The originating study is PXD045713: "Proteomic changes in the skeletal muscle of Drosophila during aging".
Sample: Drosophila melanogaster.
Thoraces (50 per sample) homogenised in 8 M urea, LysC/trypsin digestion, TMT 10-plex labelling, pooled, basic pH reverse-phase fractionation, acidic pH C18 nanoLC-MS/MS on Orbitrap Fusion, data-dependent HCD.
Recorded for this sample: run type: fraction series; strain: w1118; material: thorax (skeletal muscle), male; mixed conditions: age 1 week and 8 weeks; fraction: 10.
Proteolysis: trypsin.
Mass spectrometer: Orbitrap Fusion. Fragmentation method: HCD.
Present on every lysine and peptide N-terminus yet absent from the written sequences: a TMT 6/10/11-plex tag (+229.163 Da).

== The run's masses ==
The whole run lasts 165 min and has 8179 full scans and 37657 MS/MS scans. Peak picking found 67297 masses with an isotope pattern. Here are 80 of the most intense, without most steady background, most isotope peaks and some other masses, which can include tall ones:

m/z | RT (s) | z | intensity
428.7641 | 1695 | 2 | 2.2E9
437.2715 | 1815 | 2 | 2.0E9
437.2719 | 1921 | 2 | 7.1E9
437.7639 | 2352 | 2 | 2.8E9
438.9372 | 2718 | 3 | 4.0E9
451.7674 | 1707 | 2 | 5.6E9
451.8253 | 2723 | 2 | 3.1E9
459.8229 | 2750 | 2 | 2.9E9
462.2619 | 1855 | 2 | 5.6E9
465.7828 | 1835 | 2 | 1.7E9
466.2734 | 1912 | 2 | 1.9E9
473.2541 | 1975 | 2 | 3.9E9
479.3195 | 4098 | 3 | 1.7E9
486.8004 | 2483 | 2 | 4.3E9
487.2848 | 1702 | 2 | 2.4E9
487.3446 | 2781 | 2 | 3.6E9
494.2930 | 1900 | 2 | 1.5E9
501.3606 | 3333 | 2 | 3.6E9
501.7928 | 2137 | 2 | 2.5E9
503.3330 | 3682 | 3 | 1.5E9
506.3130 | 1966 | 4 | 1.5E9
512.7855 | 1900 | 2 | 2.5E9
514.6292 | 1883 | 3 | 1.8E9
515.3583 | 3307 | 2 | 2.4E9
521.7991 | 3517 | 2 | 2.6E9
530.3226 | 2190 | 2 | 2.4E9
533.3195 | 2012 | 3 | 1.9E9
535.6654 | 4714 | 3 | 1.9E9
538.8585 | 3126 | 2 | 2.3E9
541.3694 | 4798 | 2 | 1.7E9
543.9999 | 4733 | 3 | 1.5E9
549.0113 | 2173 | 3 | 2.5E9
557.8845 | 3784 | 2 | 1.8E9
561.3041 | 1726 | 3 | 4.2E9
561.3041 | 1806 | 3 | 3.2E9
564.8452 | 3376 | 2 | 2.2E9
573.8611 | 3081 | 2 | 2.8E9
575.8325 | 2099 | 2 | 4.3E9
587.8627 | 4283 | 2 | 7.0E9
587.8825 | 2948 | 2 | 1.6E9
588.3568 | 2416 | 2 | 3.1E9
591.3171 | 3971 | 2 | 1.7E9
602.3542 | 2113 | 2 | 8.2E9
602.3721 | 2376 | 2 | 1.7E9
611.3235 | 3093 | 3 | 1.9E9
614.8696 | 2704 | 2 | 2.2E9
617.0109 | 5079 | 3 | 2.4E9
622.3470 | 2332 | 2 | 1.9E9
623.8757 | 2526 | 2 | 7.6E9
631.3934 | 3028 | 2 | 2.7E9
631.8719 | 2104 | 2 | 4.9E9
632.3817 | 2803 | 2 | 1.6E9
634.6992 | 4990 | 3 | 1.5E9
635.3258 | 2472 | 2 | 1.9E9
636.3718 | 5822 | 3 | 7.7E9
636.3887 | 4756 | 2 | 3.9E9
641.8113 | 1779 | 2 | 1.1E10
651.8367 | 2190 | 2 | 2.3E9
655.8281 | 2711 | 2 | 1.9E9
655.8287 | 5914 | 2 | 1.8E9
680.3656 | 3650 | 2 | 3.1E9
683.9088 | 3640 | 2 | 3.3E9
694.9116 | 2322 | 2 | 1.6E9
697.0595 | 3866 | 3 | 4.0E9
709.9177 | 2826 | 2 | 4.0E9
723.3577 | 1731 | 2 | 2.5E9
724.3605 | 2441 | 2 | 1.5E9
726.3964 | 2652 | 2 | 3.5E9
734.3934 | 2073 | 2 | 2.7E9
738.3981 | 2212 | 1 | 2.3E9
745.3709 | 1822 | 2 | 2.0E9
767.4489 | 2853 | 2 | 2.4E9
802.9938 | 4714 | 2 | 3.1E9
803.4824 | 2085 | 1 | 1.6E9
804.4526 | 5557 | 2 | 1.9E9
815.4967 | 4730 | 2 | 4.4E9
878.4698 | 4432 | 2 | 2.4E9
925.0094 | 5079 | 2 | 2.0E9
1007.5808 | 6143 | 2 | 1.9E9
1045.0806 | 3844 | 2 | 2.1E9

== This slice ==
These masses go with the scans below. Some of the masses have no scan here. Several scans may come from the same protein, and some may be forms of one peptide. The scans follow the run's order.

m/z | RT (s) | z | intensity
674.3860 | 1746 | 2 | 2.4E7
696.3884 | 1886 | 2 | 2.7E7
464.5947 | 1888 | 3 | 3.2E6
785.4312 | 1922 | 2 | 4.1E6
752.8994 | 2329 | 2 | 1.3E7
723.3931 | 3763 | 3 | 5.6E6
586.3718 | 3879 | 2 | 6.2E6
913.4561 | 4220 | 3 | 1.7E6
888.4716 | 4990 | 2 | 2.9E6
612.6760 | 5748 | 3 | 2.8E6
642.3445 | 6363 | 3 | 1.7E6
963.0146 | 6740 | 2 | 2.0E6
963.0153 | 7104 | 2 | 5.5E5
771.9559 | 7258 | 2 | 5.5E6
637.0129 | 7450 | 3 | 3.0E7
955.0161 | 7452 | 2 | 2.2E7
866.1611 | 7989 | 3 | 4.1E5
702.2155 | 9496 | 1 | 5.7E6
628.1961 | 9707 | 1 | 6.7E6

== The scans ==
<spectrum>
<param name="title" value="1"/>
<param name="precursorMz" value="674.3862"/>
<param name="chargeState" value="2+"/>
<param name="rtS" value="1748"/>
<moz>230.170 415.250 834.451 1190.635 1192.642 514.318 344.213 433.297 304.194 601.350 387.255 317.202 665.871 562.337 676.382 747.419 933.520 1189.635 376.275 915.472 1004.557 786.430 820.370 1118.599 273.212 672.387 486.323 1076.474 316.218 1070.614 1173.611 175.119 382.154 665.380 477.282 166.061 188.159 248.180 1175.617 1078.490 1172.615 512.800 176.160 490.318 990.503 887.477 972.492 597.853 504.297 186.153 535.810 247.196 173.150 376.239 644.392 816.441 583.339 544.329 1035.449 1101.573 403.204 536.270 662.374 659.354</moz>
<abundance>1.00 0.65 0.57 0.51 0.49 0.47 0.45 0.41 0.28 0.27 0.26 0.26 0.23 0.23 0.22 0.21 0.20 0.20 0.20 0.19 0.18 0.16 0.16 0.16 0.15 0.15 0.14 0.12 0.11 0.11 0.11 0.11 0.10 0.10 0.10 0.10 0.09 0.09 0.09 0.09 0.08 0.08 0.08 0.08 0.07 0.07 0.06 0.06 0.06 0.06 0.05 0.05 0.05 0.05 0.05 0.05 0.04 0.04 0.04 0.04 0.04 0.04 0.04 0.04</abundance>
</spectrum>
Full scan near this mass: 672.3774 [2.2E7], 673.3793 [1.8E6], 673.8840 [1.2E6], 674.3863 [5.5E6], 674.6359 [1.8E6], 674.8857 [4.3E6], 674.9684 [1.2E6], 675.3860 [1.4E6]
Peaks accounted for:
m/z 230.170: tag ion
m/z 316.218: a1
m/z 344.213: b1
m/z 376.275: y1
m/z 387.255: a2
m/z 415.250: b2
m/z 433.297: y2
m/z 486.323: a3
m/z 514.318: b3
m/z 544.329: y3-H2O
m/z 562.337: y3
m/z 583.339: b4-H2O
m/z 601.350: b4
m/z 644.392: a5
m/z 659.354: y4-NH3
m/z 665.380: p-H2O++
m/z 665.871: p-NH3++
m/z 672.387: b5
m/z 676.382: y4
m/z 747.419: y5
m/z 786.430: b6
m/z 816.441: y6-H2O
m/z 834.451: y6
m/z 887.477: a7
m/z 915.472: b7
m/z 933.520: y7
m/z 972.492: b8
m/z 1004.557: y8
Top hit: NAVSANEGK
Confidence in the match: very high, 99%
Source protein: Relative of woc, isoform C (row, A0A0B4KER0)

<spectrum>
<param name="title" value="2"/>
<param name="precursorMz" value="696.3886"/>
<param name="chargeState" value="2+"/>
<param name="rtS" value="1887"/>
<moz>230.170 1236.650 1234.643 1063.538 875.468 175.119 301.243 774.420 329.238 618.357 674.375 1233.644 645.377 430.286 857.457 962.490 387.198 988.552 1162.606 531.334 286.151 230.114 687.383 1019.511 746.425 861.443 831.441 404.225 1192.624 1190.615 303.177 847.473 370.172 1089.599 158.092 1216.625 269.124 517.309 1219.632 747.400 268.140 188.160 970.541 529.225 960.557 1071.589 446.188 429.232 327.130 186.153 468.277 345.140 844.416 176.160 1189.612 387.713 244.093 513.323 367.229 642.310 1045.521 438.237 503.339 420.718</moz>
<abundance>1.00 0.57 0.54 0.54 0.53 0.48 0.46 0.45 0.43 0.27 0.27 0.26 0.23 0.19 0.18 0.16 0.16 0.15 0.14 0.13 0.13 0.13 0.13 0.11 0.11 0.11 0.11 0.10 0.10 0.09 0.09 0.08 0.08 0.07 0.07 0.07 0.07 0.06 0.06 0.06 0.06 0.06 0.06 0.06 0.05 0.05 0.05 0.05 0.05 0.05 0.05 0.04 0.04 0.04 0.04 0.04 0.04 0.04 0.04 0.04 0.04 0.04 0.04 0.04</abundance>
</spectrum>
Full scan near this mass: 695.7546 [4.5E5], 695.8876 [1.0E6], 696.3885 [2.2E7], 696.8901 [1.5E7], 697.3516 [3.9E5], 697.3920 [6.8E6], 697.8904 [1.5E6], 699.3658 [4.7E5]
Peaks accounted for:
m/z 158.092: y1-NH3
m/z 175.119: y1
m/z 230.114: TQ internal
m/z 230.170: tag ion
m/z 244.093: NE internal
m/z 286.151: y2-NH3
m/z 301.243: a1
m/z 303.177: y2
m/z 327.130: TNE-H2O internal
m/z 329.238: b1
m/z 345.140: TNE internal
m/z 387.198: y3-NH3
m/z 404.225: y3
m/z 430.286: b2
m/z 446.188: TTNE internal
m/z 503.339: a3
m/z 513.323: b3-H2O
m/z 517.309: y4
m/z 531.334: b3
m/z 618.357: y5
m/z 645.377: b4
m/z 687.383: p-H2O++
m/z 746.425: a5
m/z 747.400: y6
m/z 774.420: b5
m/z 844.416: y7-NH3
m/z 847.473: a6
m/z 857.457: b6-H2O
m/z 861.443: y7
m/z 875.468: b6
m/z 960.557: a7
m/z 962.490: y8
m/z 970.541: b7-H2O
m/z 988.552: b7
m/z 1045.521: y9-H2O
m/z 1063.538: y9
m/z 1071.589: b8-H2O
m/z 1089.599: b8
Top hit: VTTNETITQR
Confidence in the match: very high, 99%
Source protein: Relative of woc, isoform C (row, A0A0B4KER0)

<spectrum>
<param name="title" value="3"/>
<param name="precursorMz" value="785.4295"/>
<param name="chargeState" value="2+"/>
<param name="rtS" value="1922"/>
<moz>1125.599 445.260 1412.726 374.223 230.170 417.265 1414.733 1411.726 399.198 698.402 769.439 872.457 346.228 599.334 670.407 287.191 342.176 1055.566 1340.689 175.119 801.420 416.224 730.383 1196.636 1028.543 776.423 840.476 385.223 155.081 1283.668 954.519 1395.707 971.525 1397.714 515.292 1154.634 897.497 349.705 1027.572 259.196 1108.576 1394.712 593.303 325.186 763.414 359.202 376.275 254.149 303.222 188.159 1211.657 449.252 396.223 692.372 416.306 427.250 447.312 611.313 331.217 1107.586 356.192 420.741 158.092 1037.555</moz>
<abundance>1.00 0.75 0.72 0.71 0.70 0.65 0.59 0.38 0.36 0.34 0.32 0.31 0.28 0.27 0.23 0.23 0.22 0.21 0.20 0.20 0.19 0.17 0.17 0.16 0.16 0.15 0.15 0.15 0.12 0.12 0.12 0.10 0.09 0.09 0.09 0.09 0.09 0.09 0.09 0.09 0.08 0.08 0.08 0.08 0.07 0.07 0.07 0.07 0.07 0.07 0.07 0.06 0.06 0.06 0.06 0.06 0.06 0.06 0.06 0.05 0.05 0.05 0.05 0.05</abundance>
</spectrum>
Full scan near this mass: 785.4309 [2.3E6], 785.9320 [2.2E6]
Peaks accounted for:
m/z 155.081: PG internal
m/z 158.092: y1-NH3
m/z 175.119: y1
m/z 230.170: tag ion
m/z 254.149: PGV internal
m/z 259.196: a1
m/z 287.191: b1
m/z 325.186: APGV internal
m/z 342.176: y3-NH3
m/z 346.228: a2
m/z 359.202: y3
m/z 374.223: b2
m/z 396.223: PGVAA internal
m/z 399.198: y4-NH3
m/z 416.224: y4
m/z 417.265: a3
m/z 427.250: b3-H2O
m/z 445.260: b3
m/z 515.292: y5
m/z 599.334: b5
m/z 670.407: a6
m/z 698.402: b6
m/z 730.383: y8
m/z 769.439: b7
m/z 776.423: p-H2O++
m/z 801.420: y9
m/z 840.476: b8
m/z 872.457: y10
m/z 897.497: b9
m/z 954.519: b10
m/z 971.525: y11
m/z 1027.572: a11
m/z 1028.543: y12
m/z 1037.555: b11-H2O
m/z 1055.566: b11
m/z 1107.586: y13-H2O
m/z 1108.576: y13-NH3
m/z 1125.599: y13
m/z 1154.634: b12
m/z 1196.636: y14
m/z 1211.657: b13
m/z 1283.668: y15
Top hit: GSAPGVAAGGTVGPSR
Confidence in the match: very high, 99%
Source protein: Uncharacterized protein, isoform C (CG14318, A0A0B4K6L3)

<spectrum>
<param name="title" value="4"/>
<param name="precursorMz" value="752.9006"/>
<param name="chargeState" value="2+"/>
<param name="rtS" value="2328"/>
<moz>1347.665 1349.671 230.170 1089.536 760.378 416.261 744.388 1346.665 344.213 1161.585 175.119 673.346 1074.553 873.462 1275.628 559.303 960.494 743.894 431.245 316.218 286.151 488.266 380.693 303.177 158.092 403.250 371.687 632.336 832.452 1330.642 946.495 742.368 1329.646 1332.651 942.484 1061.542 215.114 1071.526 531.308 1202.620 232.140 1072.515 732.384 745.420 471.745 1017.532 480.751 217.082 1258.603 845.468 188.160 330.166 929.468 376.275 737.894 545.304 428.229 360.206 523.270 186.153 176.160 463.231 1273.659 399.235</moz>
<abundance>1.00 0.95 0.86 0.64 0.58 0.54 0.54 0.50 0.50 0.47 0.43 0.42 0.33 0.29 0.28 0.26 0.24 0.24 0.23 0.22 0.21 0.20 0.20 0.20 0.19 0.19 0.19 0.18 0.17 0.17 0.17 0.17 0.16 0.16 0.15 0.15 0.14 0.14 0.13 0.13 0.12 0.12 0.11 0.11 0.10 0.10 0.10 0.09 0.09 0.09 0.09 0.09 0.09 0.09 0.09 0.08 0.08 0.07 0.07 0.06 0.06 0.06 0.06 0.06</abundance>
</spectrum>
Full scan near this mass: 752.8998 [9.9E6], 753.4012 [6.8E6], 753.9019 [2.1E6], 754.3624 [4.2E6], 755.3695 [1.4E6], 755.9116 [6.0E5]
Peaks accounted for:
m/z 158.092: y1-NH3
m/z 175.119: y1
m/z 215.114: y2-NH3
m/z 217.082: SE internal
m/z 230.170: tag ion
m/z 232.140: y2
m/z 286.151: y3-NH3
m/z 303.177: y3
m/z 316.218: a1
m/z 330.166: LSE internal
m/z 344.213: b1
m/z 399.235: y4-NH3
m/z 403.250: a2
m/z 416.261: y4
m/z 431.245: b2
m/z 488.266: b3
m/z 531.308: a4
m/z 545.304: y5
m/z 559.303: b4
m/z 632.336: y6
m/z 673.346: b5
m/z 732.384: a6
m/z 742.368: b6-H2O
m/z 743.894: p-H2O++
m/z 744.388: p-NH3++
m/z 745.420: y7
m/z 760.378: b6
m/z 832.452: y8
m/z 845.468: a7
m/z 873.462: b7
m/z 929.468: y9-NH3
m/z 942.484: b8-H2O
m/z 946.495: y9
m/z 960.494: b8
m/z 1017.532: y10
m/z 1061.542: a9
m/z 1071.526: b9-H2O
m/z 1072.515: b9-NH3
m/z 1074.553: y11
m/z 1089.536: b9
m/z 1161.585: y12
m/z 1202.620: b10
m/z 1273.659: b11
Top hit: NSGANSLSEIAGR
Confidence in the match: very high, 99%
Source protein: Uncharacterized protein, isoform C (CG14318, A0A0B4K6L3)

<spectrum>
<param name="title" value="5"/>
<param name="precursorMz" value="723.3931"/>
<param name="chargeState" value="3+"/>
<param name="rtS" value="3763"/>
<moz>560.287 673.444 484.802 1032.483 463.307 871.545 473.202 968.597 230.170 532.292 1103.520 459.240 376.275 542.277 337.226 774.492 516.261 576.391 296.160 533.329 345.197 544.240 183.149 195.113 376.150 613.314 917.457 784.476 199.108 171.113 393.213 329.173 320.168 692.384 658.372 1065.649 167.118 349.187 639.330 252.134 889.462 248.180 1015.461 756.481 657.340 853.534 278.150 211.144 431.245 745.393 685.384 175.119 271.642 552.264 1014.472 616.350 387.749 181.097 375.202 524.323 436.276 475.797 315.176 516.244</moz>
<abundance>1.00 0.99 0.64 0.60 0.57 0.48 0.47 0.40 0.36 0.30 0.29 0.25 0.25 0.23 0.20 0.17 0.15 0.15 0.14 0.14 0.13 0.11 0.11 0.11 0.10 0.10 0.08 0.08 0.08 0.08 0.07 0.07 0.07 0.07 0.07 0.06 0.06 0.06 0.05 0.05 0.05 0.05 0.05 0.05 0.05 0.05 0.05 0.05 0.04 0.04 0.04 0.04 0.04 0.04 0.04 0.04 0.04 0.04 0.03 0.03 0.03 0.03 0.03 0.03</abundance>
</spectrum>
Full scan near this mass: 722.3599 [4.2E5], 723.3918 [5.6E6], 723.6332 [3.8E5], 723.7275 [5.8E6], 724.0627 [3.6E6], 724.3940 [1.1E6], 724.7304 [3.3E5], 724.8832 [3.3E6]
Peaks accounted for:
m/z 167.118: PP-CO internal
m/z 171.113: TP-CO internal
m/z 181.097: TP-H2O internal
m/z 183.149: PI-CO internal
m/z 195.113: PP internal
m/z 199.108: TP internal
m/z 211.144: PI internal
m/z 230.170: tag ion
m/z 278.150: TPP-H2O internal
m/z 296.160: TPP internal
m/z 337.226: y4++
m/z 345.197: b1
m/z 376.150: PYD internal
m/z 376.275: y1
m/z 387.749: y5++
m/z 393.213: PPPT internal
m/z 431.245: a2
m/z 436.276: y6++
m/z 459.240: b2
m/z 463.307: y2
m/z 473.202: PPYD internal
m/z 475.797: y7-H2O++
m/z 484.802: y7++
m/z 524.323: y8-H2O++
m/z 532.292: a3
m/z 533.329: y8++
m/z 542.277: b3-H2O
m/z 544.240: PPYDA internal
m/z 560.287: b3
m/z 576.391: y3
m/z 639.330: b4-H2O
m/z 657.340: b4
m/z 673.444: y4
m/z 756.481: y5-H2O
m/z 774.492: y5
m/z 853.534: y6-H2O
m/z 871.545: y6
m/z 889.462: a6
m/z 917.457: b6
m/z 968.597: y7
m/z 1014.472: b7-H2O
m/z 1015.461: b7-NH3
m/z 1032.483: b7
m/z 1065.649: y8
m/z 1103.520: b8
Top hit: DNTPPYDAPPPTPISK
Confidence in the match: very high, 99%
Source protein: Serine/threonine protein phosphatase 2A regulatory subunit (PP2A-B'-RK, D2NUL2)

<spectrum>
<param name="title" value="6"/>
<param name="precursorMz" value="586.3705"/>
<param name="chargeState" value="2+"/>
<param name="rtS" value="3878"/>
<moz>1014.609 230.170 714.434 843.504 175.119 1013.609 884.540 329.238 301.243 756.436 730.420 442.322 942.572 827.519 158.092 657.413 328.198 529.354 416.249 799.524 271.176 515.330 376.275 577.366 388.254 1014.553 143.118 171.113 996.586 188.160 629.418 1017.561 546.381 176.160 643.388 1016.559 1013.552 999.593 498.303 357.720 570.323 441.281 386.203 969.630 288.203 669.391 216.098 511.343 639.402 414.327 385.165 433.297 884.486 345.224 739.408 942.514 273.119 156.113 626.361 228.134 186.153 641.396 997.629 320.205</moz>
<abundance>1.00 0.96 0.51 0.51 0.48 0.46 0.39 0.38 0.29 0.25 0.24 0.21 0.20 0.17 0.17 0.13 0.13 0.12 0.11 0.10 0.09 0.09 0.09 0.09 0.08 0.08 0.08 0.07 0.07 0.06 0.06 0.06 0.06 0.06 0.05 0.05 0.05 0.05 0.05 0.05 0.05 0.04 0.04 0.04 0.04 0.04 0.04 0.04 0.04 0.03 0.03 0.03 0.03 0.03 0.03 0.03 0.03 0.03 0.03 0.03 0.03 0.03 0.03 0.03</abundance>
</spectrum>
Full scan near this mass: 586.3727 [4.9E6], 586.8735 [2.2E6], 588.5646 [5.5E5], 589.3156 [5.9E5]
Peaks accounted for:
m/z 143.118: GL-CO internal
m/z 158.092: y1-NH3
m/z 171.113: GL internal
m/z 175.119: y1
m/z 216.098: SQ internal
m/z 228.134: GLG internal
m/z 230.170: tag ion
m/z 271.176: y2-NH3
m/z 273.119: SQG internal
m/z 288.203: y2
m/z 301.243: a1
m/z 328.198: y3-NH3
m/z 329.238: b1
m/z 345.224: y3
m/z 386.203: LSQG internal
m/z 414.327: a2
m/z 441.281: y4-NH3
m/z 442.322: b2
m/z 498.303: y5-NH3
m/z 511.343: b3-H2O
m/z 515.330: y5
m/z 529.354: b3
m/z 577.366: p-H2O++
m/z 626.361: y6-NH3
m/z 629.418: a4
m/z 639.402: b4-H2O
m/z 643.388: y6
m/z 657.413: b4
m/z 714.434: b5
m/z 730.420: y7
m/z 799.524: a6
m/z 827.519: b6
m/z 843.504: y8
m/z 884.540: b7
m/z 969.630: a8
m/z 997.629: b8
Top hit: VLSQGLGLR
Confidence in the match: very high, 99%
Source protein: Beta hydroxy acid dehydrogenase 2 (Had2, Q5U1B0)
Probable co-eluting peptide: WPGVTNLR, 2+, precursor 586.34. Ions: b3 570.323, b4 669.391, y7 756.436, b6 884.486

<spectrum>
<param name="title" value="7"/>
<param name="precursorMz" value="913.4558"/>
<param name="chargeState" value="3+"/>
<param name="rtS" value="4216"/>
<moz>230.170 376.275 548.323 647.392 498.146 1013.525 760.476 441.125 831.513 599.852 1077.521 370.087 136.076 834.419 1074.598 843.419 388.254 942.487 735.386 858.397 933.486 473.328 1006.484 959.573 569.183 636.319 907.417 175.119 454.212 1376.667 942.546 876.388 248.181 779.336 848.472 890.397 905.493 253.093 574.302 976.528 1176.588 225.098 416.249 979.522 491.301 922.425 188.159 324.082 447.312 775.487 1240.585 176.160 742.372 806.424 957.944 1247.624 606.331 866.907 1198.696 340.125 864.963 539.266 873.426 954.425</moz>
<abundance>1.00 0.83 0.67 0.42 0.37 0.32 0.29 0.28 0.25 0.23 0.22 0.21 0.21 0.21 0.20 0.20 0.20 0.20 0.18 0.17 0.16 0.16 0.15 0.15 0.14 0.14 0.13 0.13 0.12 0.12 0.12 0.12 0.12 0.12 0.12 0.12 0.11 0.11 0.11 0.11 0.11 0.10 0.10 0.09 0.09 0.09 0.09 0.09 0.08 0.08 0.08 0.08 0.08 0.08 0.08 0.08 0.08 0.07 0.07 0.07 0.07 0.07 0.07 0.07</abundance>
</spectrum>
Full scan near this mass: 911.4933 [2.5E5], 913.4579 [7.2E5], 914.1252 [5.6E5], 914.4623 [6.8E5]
Peaks accounted for:
m/z 136.076: imm. Y
m/z 230.170: tag ion
m/z 340.125: SHD internal
m/z 376.275: y1
m/z 388.254: a1
m/z 416.249: b1
m/z 491.301: y2
m/z 548.323: y3
m/z 606.331: y9++
m/z 647.392: y4
m/z 742.372: b4-CH4SO
m/z 760.476: y5
m/z 831.513: y6
m/z 843.419: b5-CH4SO
m/z 890.397: b13++
m/z 907.417: b5
m/z 942.487: b6-CH4SO
m/z 942.546: y7-NH3
m/z 954.425: b14++
m/z 959.573: y7
m/z 1006.484: b6
m/z 1013.525: b7-CH4SO
m/z 1074.598: y8
m/z 1077.521: b7
m/z 1176.588: b8-CH4SO
m/z 1240.585: b8
m/z 1247.624: b9-CH4SO
m/z 1376.667: b10-CH4SO
Top hit: WM[Oxidation]ENTVAYAESHDQALVGDK
Confidence in the match: very high, 99%
Source protein: 1,4-alpha-glucan branching enzyme (AGBE-RA, U3NIM6)

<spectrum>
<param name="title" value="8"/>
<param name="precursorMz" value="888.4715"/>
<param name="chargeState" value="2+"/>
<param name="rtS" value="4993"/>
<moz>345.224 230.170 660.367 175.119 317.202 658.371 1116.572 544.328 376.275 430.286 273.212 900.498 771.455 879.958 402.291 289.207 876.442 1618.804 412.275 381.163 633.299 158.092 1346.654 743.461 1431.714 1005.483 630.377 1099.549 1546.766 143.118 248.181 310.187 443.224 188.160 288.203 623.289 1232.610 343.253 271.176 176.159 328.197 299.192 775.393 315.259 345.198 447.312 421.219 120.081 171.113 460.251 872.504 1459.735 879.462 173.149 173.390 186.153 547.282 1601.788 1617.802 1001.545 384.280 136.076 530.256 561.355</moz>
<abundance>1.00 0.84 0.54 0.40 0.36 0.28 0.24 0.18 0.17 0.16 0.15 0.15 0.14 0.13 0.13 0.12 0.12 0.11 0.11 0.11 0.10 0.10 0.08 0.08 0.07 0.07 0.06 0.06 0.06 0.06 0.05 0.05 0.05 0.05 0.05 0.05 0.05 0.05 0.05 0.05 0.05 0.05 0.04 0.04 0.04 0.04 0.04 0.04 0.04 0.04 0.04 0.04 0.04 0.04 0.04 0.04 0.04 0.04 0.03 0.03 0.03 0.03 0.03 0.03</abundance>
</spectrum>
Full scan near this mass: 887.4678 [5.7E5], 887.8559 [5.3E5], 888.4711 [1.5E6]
Peaks accounted for:
m/z 143.118: GL-CO internal
m/z 158.092: y1-NH3
m/z 171.113: GL internal
m/z 175.119: y1
m/z 230.170: tag ion
m/z 271.176: y2-NH3
m/z 288.203: y2
m/z 289.207: a1
m/z 317.202: b1
m/z 328.197: y3-NH3
m/z 345.224: y3
m/z 402.291: a2
m/z 412.275: b2-H2O
m/z 430.286: b2
m/z 443.224: y4-NH3
m/z 460.251: y4
m/z 530.256: y5-NH3
m/z 544.328: b3
m/z 547.282: y5
m/z 630.377: a4
m/z 658.371: b4
m/z 660.367: y6
m/z 743.461: a5
m/z 771.455: b5
m/z 775.393: y7
m/z 872.504: a6
m/z 876.442: y8
m/z 879.462: p-H2O++
m/z 879.958: p-NH3++
m/z 900.498: b6
m/z 1001.545: b7
m/z 1005.483: y9
m/z 1099.549: b8-NH3
m/z 1116.572: b8
m/z 1232.610: y11
m/z 1346.654: y12
m/z 1431.714: b11
m/z 1459.735: y13
Top hit: SINNLETDLSDGLR
Confidence in the match: very high, 99%
Source protein: Filamin-A (cher, Q9VEN1)

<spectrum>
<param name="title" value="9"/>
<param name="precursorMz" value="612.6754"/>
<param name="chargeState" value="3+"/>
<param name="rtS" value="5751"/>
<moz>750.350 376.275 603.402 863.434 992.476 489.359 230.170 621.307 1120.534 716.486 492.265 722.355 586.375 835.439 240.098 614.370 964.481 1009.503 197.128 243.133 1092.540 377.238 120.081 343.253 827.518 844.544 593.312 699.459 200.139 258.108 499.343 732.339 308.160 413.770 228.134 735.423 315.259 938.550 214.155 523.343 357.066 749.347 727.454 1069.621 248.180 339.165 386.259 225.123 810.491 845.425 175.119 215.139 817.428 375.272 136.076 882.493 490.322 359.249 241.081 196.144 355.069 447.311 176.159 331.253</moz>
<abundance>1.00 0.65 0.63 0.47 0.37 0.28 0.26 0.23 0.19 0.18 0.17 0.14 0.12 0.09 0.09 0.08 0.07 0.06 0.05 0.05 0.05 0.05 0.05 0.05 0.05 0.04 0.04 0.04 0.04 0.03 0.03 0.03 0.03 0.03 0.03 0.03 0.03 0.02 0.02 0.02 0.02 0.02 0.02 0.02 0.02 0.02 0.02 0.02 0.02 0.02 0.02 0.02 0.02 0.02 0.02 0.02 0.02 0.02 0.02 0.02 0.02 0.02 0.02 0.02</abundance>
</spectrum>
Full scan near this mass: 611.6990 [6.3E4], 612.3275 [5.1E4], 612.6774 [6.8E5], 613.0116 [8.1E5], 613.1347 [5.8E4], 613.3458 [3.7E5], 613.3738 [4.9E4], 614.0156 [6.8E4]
Peaks accounted for:
m/z 120.081: imm. F
m/z 200.139: IN-CO internal
m/z 215.139: EL-CO internal
m/z 225.123: EL-H2O internal
m/z 228.134: IN internal
m/z 230.170: tag ion
m/z 240.098: EQ-H2O internal
m/z 243.133: EL internal
m/z 258.108: EQ internal
m/z 359.249: y1-NH3
m/z 376.275: y1
m/z 377.238: b1
m/z 489.359: y2
m/z 492.265: b2
m/z 586.375: y3-NH3
m/z 593.312: a3
m/z 603.402: y3
m/z 621.307: b3
m/z 699.459: y4-NH3
m/z 716.486: y4
m/z 722.355: a4
m/z 732.339: b4-H2O
m/z 750.350: b4
m/z 827.518: y5-NH3
m/z 835.439: a5
m/z 844.544: y5
m/z 845.425: b5-H2O
m/z 863.434: b5
m/z 964.481: a6
m/z 992.476: b6
m/z 1092.540: a7
m/z 1120.534: b7
Top hit: FDEELEQINLK
Confidence in the match: very high, 99%
Source protein: Translation machinery-associated protein 16 homolog (CG15027, Q9VXY4)

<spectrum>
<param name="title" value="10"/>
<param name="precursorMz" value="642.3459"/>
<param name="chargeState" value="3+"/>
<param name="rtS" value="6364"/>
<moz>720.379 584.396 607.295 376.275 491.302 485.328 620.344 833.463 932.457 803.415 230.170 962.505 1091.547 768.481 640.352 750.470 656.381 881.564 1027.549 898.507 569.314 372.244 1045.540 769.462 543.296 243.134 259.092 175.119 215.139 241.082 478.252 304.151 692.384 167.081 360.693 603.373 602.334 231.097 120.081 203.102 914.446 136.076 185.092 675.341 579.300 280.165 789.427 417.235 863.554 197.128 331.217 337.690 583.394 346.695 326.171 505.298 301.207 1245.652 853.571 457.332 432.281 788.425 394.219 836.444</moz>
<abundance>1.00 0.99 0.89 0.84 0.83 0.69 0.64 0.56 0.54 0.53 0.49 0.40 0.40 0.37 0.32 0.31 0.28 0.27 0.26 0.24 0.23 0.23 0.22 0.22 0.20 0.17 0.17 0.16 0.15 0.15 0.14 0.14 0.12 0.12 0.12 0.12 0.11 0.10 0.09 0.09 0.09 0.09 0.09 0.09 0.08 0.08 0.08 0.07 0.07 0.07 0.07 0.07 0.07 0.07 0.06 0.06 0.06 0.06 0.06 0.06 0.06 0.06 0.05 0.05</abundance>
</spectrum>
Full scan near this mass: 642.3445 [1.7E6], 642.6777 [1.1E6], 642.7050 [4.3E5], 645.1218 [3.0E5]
Peaks accounted for:
m/z 230.170: tag ion
m/z 331.217: b1
m/z 376.275: y1
m/z 478.252: b2
m/z 491.302: y2
m/z 543.296: b3-CH4SO
m/z 579.300: a3
m/z 602.334: y3-H2O
m/z 607.295: b3
m/z 620.344: y3
m/z 656.381: b4-CH4SO
m/z 692.384: a4
m/z 720.379: b4
m/z 769.462: b5-CH4SO
m/z 833.463: b5
m/z 898.507: b6-CH4SO
m/z 962.505: b6
m/z 1027.549: b7-CH4SO
m/z 1091.547: b7
Top hit: TM[Oxidation]ELIEELTEDK
Confidence in the match: very high, 99%
Source protein: Heat shock protein 83 (Hsp83, P02828)
Probable co-eluting peptide: AAIVPSLIEYAGTHVR, 3+, precursor 642.70. Ions: y1 175.119, b2 372.244, b3 485.328, y5 569.314, b4 584.396, y6 640.352, b6 768.481, y7 803.415, b7 881.564, y8 932.457, y9 1045.540, y11 1245.652

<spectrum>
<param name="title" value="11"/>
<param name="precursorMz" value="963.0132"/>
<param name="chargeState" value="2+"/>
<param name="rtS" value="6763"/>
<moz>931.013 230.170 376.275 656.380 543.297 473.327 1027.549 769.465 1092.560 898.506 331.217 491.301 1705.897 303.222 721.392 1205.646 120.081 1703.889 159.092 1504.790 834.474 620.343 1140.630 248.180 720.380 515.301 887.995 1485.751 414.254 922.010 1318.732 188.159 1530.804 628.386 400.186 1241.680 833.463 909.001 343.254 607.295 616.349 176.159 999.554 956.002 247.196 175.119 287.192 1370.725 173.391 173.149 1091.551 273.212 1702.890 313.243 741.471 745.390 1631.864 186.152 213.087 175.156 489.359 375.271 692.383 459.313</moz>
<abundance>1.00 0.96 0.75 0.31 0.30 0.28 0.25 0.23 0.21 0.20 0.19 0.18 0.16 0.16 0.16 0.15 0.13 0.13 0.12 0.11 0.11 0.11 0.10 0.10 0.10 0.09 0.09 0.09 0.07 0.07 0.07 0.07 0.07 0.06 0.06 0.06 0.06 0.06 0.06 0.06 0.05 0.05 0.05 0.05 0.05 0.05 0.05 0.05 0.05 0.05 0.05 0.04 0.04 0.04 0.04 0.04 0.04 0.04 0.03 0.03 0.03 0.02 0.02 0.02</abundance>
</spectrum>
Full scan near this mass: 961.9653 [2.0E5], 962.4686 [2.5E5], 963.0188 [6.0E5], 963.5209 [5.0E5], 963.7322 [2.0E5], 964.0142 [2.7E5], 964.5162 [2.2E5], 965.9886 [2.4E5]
The same neutral mass as scan 10, at another charge, but 7 min later. The peaks in common include that scan's b1, b3, b4, b5, b7, y1, y2 and y3.
Peaks accounted for:
m/z 230.170: tag ion
m/z 303.222: a1
m/z 331.217: b1
m/z 376.275: y1
m/z 414.254: b2-CH4SO
m/z 491.301: y2
m/z 543.297: b3-CH4SO
m/z 607.295: b3
m/z 620.343: y3
m/z 656.380: b4-CH4SO
m/z 692.383: a4
m/z 720.380: b4
m/z 721.392: y4
m/z 769.465: b5-CH4SO
m/z 833.463: b5
m/z 834.474: y5
m/z 898.506: b6-CH4SO
m/z 931.013: p-CH4SO++
m/z 1027.549: b7-CH4SO
m/z 1091.551: b7
m/z 1092.560: y7
m/z 1140.630: b8-CH4SO
m/z 1205.646: y8
m/z 1241.680: b9-CH4SO
m/z 1318.732: y9
m/z 1370.725: b10-CH4SO
m/z 1485.751: b11-CH4SO
m/z 1530.804: y11-CH4SO
Top hit: TM[Oxidation]ELIEELTEDK
Confidence in the match: very high, 99%
Source protein: Heat shock protein 83 (Hsp83, P02828)

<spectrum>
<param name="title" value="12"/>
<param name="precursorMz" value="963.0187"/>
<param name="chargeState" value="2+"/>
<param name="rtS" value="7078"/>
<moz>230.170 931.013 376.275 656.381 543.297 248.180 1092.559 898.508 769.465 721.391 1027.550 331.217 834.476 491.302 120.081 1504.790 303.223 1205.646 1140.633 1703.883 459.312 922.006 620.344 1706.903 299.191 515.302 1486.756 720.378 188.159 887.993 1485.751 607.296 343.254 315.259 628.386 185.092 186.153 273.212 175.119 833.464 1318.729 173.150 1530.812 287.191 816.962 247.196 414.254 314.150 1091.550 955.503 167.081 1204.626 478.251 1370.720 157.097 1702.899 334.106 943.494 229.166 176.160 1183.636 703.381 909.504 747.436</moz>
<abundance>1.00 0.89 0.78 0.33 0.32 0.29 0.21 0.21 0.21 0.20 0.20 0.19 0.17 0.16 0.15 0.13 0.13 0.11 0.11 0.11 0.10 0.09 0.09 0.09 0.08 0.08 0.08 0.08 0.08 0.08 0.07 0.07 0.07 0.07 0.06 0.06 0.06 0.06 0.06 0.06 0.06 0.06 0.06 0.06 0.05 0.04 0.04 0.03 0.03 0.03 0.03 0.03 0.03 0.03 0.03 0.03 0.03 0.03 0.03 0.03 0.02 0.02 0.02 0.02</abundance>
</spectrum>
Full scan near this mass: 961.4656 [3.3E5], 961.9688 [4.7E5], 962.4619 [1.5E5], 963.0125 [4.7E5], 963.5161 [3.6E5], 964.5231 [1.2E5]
The same neutral mass as scan 10, in a different charge state, but 12 min later. Shared peaks include that scan's b2, b3, b4, b5, b7, y1, y2 and y3.
Peaks accounted for:
m/z 230.170: tag ion
m/z 303.223: a1
m/z 331.217: b1
m/z 376.275: y1
m/z 414.254: b2-CH4SO
m/z 478.251: b2
m/z 491.302: y2
m/z 543.297: b3-CH4SO
m/z 607.296: b3
m/z 620.344: y3
m/z 656.381: b4-CH4SO
m/z 703.381: y4-H2O
m/z 720.378: b4
m/z 721.391: y4
m/z 769.465: b5-CH4SO
m/z 833.464: b5
m/z 834.476: y5
m/z 898.508: b6-CH4SO
m/z 931.013: p-CH4SO++
m/z 1027.550: b7-CH4SO
m/z 1091.550: b7
m/z 1092.559: y7
m/z 1140.633: b8-CH4SO
m/z 1204.626: b8
m/z 1205.646: y8
m/z 1318.729: y9
m/z 1370.720: b10-CH4SO
m/z 1485.751: b11-CH4SO
m/z 1486.756: b11-CH4SO M+1
m/z 1530.812: y11-CH4SO
Top hit: TM[Oxidation]ELIEELTEDK
Confidence in the match: high, 90%
Source protein: Heat shock protein 83 (Hsp83, P02828)

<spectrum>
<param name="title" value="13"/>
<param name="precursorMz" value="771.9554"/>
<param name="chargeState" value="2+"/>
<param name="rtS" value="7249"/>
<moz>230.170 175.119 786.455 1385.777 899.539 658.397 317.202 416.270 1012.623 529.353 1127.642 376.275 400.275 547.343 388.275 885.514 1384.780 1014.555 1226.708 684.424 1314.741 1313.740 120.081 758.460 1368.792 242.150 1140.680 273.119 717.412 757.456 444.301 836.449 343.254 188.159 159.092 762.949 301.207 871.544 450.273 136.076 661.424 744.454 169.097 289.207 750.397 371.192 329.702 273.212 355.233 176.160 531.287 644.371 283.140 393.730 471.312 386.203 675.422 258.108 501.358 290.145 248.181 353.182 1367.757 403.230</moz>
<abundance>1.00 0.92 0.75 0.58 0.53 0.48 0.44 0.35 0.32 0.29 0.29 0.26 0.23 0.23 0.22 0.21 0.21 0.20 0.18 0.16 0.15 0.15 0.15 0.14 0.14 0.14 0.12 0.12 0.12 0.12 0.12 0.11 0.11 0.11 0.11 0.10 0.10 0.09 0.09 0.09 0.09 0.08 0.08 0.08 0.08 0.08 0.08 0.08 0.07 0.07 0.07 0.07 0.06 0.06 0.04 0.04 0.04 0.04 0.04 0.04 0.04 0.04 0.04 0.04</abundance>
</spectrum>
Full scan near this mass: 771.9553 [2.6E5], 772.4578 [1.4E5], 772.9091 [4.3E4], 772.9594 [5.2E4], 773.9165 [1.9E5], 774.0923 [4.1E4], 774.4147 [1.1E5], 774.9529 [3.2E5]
Peaks accounted for:
m/z 175.119: y1
m/z 230.170: tag ion
m/z 242.150: QL internal
m/z 258.108: EQ internal
m/z 273.119: y2-NH3
m/z 289.207: a1
m/z 290.145: y2
m/z 317.202: b1
m/z 353.182: LEQ-H2O internal
m/z 355.233: QLL internal
m/z 371.192: LEQ internal
m/z 386.203: y3-NH3
m/z 388.275: a2
m/z 403.230: y3
m/z 416.270: b2
m/z 501.358: a3
m/z 529.353: b3
m/z 531.287: y4
m/z 644.371: y5
m/z 658.397: b4
m/z 757.456: y6
m/z 758.460: a5
m/z 762.949: p-H2O++
m/z 786.455: b5
m/z 871.544: a6
m/z 885.514: y7
m/z 899.539: b6
m/z 1012.623: b7
m/z 1014.555: y8
m/z 1127.642: y9
m/z 1140.680: b8
m/z 1226.708: y10
m/z 1368.792: b10
Top hit: SVLEQLLQIDR
Confidence in the match: very high, 99%
Source protein: Probable cytochrome P450 12c1, mitochondrial (Cyp12c1, Q9VVR9)

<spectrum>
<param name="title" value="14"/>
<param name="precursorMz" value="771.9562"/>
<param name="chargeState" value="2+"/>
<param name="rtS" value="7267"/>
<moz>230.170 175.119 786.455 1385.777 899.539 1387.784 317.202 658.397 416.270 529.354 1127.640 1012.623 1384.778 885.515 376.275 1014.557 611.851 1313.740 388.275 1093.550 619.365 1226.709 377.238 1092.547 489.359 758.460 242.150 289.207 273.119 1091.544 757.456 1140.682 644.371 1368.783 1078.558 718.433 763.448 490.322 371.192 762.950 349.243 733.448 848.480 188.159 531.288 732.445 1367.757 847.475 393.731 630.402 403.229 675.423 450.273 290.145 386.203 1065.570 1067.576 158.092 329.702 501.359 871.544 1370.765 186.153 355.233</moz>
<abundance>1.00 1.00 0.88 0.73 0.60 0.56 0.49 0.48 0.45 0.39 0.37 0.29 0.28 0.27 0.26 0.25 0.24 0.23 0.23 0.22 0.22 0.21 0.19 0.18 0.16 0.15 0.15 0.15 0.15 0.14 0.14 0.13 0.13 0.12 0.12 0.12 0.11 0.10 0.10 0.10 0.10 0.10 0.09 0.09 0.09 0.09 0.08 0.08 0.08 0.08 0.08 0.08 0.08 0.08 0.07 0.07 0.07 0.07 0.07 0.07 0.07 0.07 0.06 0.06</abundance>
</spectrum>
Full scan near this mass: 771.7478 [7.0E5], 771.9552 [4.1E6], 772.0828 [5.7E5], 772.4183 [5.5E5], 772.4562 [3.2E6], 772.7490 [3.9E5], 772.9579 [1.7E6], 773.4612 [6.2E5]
The same precursor as scan 13 and at about the same time. Recurring here: scan 13's y3, y4, y5, y6, y7, y8, y9 and y10.
Peaks accounted for:
m/z 158.092: y1-NH3
m/z 175.119: y1
m/z 230.170: tag ion
m/z 242.150: QL internal
m/z 273.119: y2-NH3
m/z 289.207: a1
m/z 290.145: y2
m/z 317.202: b1
m/z 355.233: QLL internal
m/z 371.192: LEQ internal
m/z 386.203: y3-NH3
m/z 388.275: a2
m/z 403.229: y3
m/z 416.270: b2
m/z 501.359: a3
m/z 529.354: b3
m/z 531.288: y4
m/z 630.402: a4
m/z 644.371: y5
m/z 658.397: b4
m/z 757.456: y6
m/z 758.460: a5
m/z 762.950: p-H2O++
m/z 763.448: p-NH3++
m/z 786.455: b5
m/z 871.544: a6
m/z 885.515: y7
m/z 899.539: b6
m/z 1012.623: b7
m/z 1014.557: y8
m/z 1127.640: y9
m/z 1140.682: b8
m/z 1226.709: y10
m/z 1368.783: b10
Top hit: SVLEQLLQIDR
Confidence in the match: very high, 99%
Source protein: Probable cytochrome P450 12c1, mitochondrial (Cyp12c1, Q9VVR9)

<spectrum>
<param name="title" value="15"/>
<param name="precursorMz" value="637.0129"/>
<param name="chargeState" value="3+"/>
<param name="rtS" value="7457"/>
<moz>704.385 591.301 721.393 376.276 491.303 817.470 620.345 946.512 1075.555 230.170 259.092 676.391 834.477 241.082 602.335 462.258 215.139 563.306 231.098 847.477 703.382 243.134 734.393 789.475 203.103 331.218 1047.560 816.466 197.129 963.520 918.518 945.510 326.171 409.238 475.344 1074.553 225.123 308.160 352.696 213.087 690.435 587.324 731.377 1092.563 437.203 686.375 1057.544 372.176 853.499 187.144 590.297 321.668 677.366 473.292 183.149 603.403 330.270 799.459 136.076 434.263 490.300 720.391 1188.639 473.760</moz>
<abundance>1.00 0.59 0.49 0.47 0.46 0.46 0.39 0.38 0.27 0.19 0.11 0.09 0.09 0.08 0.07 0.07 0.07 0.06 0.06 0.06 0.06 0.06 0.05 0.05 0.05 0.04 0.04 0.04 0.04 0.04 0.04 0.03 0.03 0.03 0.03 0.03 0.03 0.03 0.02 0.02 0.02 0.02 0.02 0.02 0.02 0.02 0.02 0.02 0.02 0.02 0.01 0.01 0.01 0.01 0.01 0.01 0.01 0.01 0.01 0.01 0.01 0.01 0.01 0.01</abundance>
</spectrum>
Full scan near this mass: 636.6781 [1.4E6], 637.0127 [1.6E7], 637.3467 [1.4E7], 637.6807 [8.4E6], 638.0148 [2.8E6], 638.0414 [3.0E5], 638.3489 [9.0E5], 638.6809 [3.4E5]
Compared with scan 11, this peptide measures about 15.99 Da lighter. The peaks in common include that scan's b1, y1, y2, y3, y4, y5 and y7. Shifted by that mass: that scan's b3 to 591.301, b4 to 704.385, b5 to 817.470, b7 to 1075.555.
Peaks accounted for:
m/z 187.144: LT-CO internal
m/z 197.129: LT-H2O internal
m/z 203.103: TE-CO internal
m/z 213.087: TE-H2O internal
m/z 215.139: LT internal
m/z 225.123: EL-H2O internal
m/z 230.170: tag ion
m/z 231.098: TE internal
m/z 241.082: EE-H2O internal
m/z 243.134: EL internal
m/z 259.092: EE internal
m/z 331.218: b1
m/z 372.176: IEE internal
m/z 376.276: y1
m/z 434.263: a2
m/z 462.258: b2
m/z 473.292: y2-H2O
m/z 491.303: y2
m/z 563.306: a3
m/z 591.301: b3
m/z 602.335: y3-H2O
m/z 620.345: y3
m/z 676.391: a4
m/z 686.375: b4-H2O
m/z 703.382: y4-H2O
m/z 704.385: b4
m/z 721.393: y4
m/z 789.475: a5
m/z 799.459: b5-H2O
m/z 816.466: y5-H2O
m/z 817.470: b5
m/z 834.477: y5
m/z 918.518: a6
m/z 945.510: y6-H2O
m/z 946.512: b6
m/z 963.520: y6
m/z 1047.560: a7
m/z 1057.544: b7-H2O
m/z 1074.553: y7-H2O
m/z 1075.555: b7
m/z 1092.563: y7
m/z 1188.639: b8
Top hit: TMELIEELTEDK
Confidence in the match: very high, 99%
Source protein: Heat shock protein 83 (Hsp83, P02828)
Probable co-eluting peptide: LDEFLPIYSQVK, 3+, precursor 637.37. Ions: y2 475.344, b3 587.324, y3 603.403, y4 690.435, b4 734.393, b5 847.477, y5 853.499

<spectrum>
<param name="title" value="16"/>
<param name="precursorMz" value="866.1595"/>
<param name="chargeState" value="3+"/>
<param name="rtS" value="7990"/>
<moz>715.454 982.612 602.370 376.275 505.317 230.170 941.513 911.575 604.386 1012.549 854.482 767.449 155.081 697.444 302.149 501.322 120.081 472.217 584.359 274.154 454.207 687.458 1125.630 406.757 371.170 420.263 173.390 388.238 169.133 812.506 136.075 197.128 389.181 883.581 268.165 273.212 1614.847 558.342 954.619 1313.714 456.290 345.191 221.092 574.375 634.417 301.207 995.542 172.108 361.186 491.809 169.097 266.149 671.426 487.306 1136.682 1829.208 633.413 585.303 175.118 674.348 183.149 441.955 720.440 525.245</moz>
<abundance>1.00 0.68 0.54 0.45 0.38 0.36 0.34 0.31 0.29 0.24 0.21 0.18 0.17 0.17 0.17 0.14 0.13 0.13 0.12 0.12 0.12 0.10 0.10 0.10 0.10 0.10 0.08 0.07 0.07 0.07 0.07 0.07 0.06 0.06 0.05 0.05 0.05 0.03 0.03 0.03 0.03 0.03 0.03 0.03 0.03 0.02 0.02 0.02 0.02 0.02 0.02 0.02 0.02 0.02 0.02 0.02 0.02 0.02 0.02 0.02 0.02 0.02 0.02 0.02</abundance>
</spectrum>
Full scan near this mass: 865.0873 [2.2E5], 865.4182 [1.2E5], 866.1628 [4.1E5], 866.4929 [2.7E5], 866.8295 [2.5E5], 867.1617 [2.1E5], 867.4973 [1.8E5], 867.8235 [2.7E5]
Peaks accounted for:
m/z 120.081: imm. F
m/z 136.075: imm. Y
m/z 155.081: PG internal
m/z 169.097: AP internal
m/z 169.133: PV-CO internal
m/z 197.128: PV internal
m/z 230.170: tag ion
m/z 268.165: PVA internal
m/z 273.212: a1
m/z 301.207: b1
m/z 302.149: PGF internal
m/z 376.275: y1
m/z 388.238: b2
m/z 389.181: PGFS internal
m/z 487.306: y2-H2O
m/z 501.322: b3
m/z 505.317: y2
m/z 574.375: a4
m/z 584.359: b4-H2O
m/z 602.370: b4
m/z 604.386: y3
m/z 687.458: a5
m/z 697.444: b5-H2O
m/z 715.454: b5
m/z 767.449: y4
m/z 812.506: b6
m/z 854.482: y5
m/z 883.581: a7
m/z 911.575: b7
m/z 941.513: y6
m/z 954.619: a8
m/z 982.612: b8
m/z 1012.549: y7
m/z 1125.630: y8
m/z 1136.682: b10
m/z 1313.714: y10
m/z 1614.847: y13
Top hit: ASLTLPVAPGFSTLASSYVEK
Confidence in the match: very high, 99%
Source protein: Uncharacterized protein, isoform G (CG5741, M9PHU7)

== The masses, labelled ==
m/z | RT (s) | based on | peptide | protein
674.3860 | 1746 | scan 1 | NAVSANEGK | row
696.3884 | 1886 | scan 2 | VTTNETITQR | row
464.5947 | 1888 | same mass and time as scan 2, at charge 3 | VTTNETITQR | row
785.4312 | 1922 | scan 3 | GSAPGVAAGGTVGPSR | Uncharacterized protein, isoform C (A0A0B4K6L3)
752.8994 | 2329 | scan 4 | NSGANSLSEIAGR | Uncharacterized protein, isoform C (A0A0B4K6L3)
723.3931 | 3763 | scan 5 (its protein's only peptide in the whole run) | DNTPPYDAPPPTPISK | PP2A-B'-RK (rests on one peptide)
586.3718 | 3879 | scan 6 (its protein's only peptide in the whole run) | VLSQGLGLR | Had2 (rests on one peptide)
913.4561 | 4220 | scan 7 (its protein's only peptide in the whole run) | WM[Oxidation]ENTVAYAESHDQALVGDK | AGBE-RA (rests on one peptide)
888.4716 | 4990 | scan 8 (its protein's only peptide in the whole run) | SINNLETDLSDGLR | cher (rests on one peptide)
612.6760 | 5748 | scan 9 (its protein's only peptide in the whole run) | FDEELEQINLK | CG15027 (rests on one peptide)
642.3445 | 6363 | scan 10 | TM[Oxidation]ELIEELTEDK | Hsp83
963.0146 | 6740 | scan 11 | TM[Oxidation]ELIEELTEDK | Hsp83
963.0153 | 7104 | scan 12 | TM[Oxidation]ELIEELTEDK | Hsp83
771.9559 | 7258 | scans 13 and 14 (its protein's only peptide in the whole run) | SVLEQLLQIDR | Cyp12c1 (rests on one peptide)
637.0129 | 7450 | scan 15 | TMELIEELTEDK | Hsp83
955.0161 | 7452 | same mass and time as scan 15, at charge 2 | TMELIEELTEDK | Hsp83
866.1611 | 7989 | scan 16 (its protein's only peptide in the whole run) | ASLTLPVAPGFSTLASSYVEK | Uncharacterized protein, isoform G (M9PHU7) (rests on one peptide)
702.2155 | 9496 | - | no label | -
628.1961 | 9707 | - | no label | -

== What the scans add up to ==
- Scans 1 and 2: 2 peptides of Relative of woc, isoform C (row, A0A0B4KER0). These scans cover residues 44-52 and 559-568 of its 1301 residues.
- Scans 3 and 4: 2 peptides of Uncharacterized protein, isoform C (CG14318, A0A0B4K6L3). These scans cover residues 1379-1394 and 2495-2507 of its 2519 residues.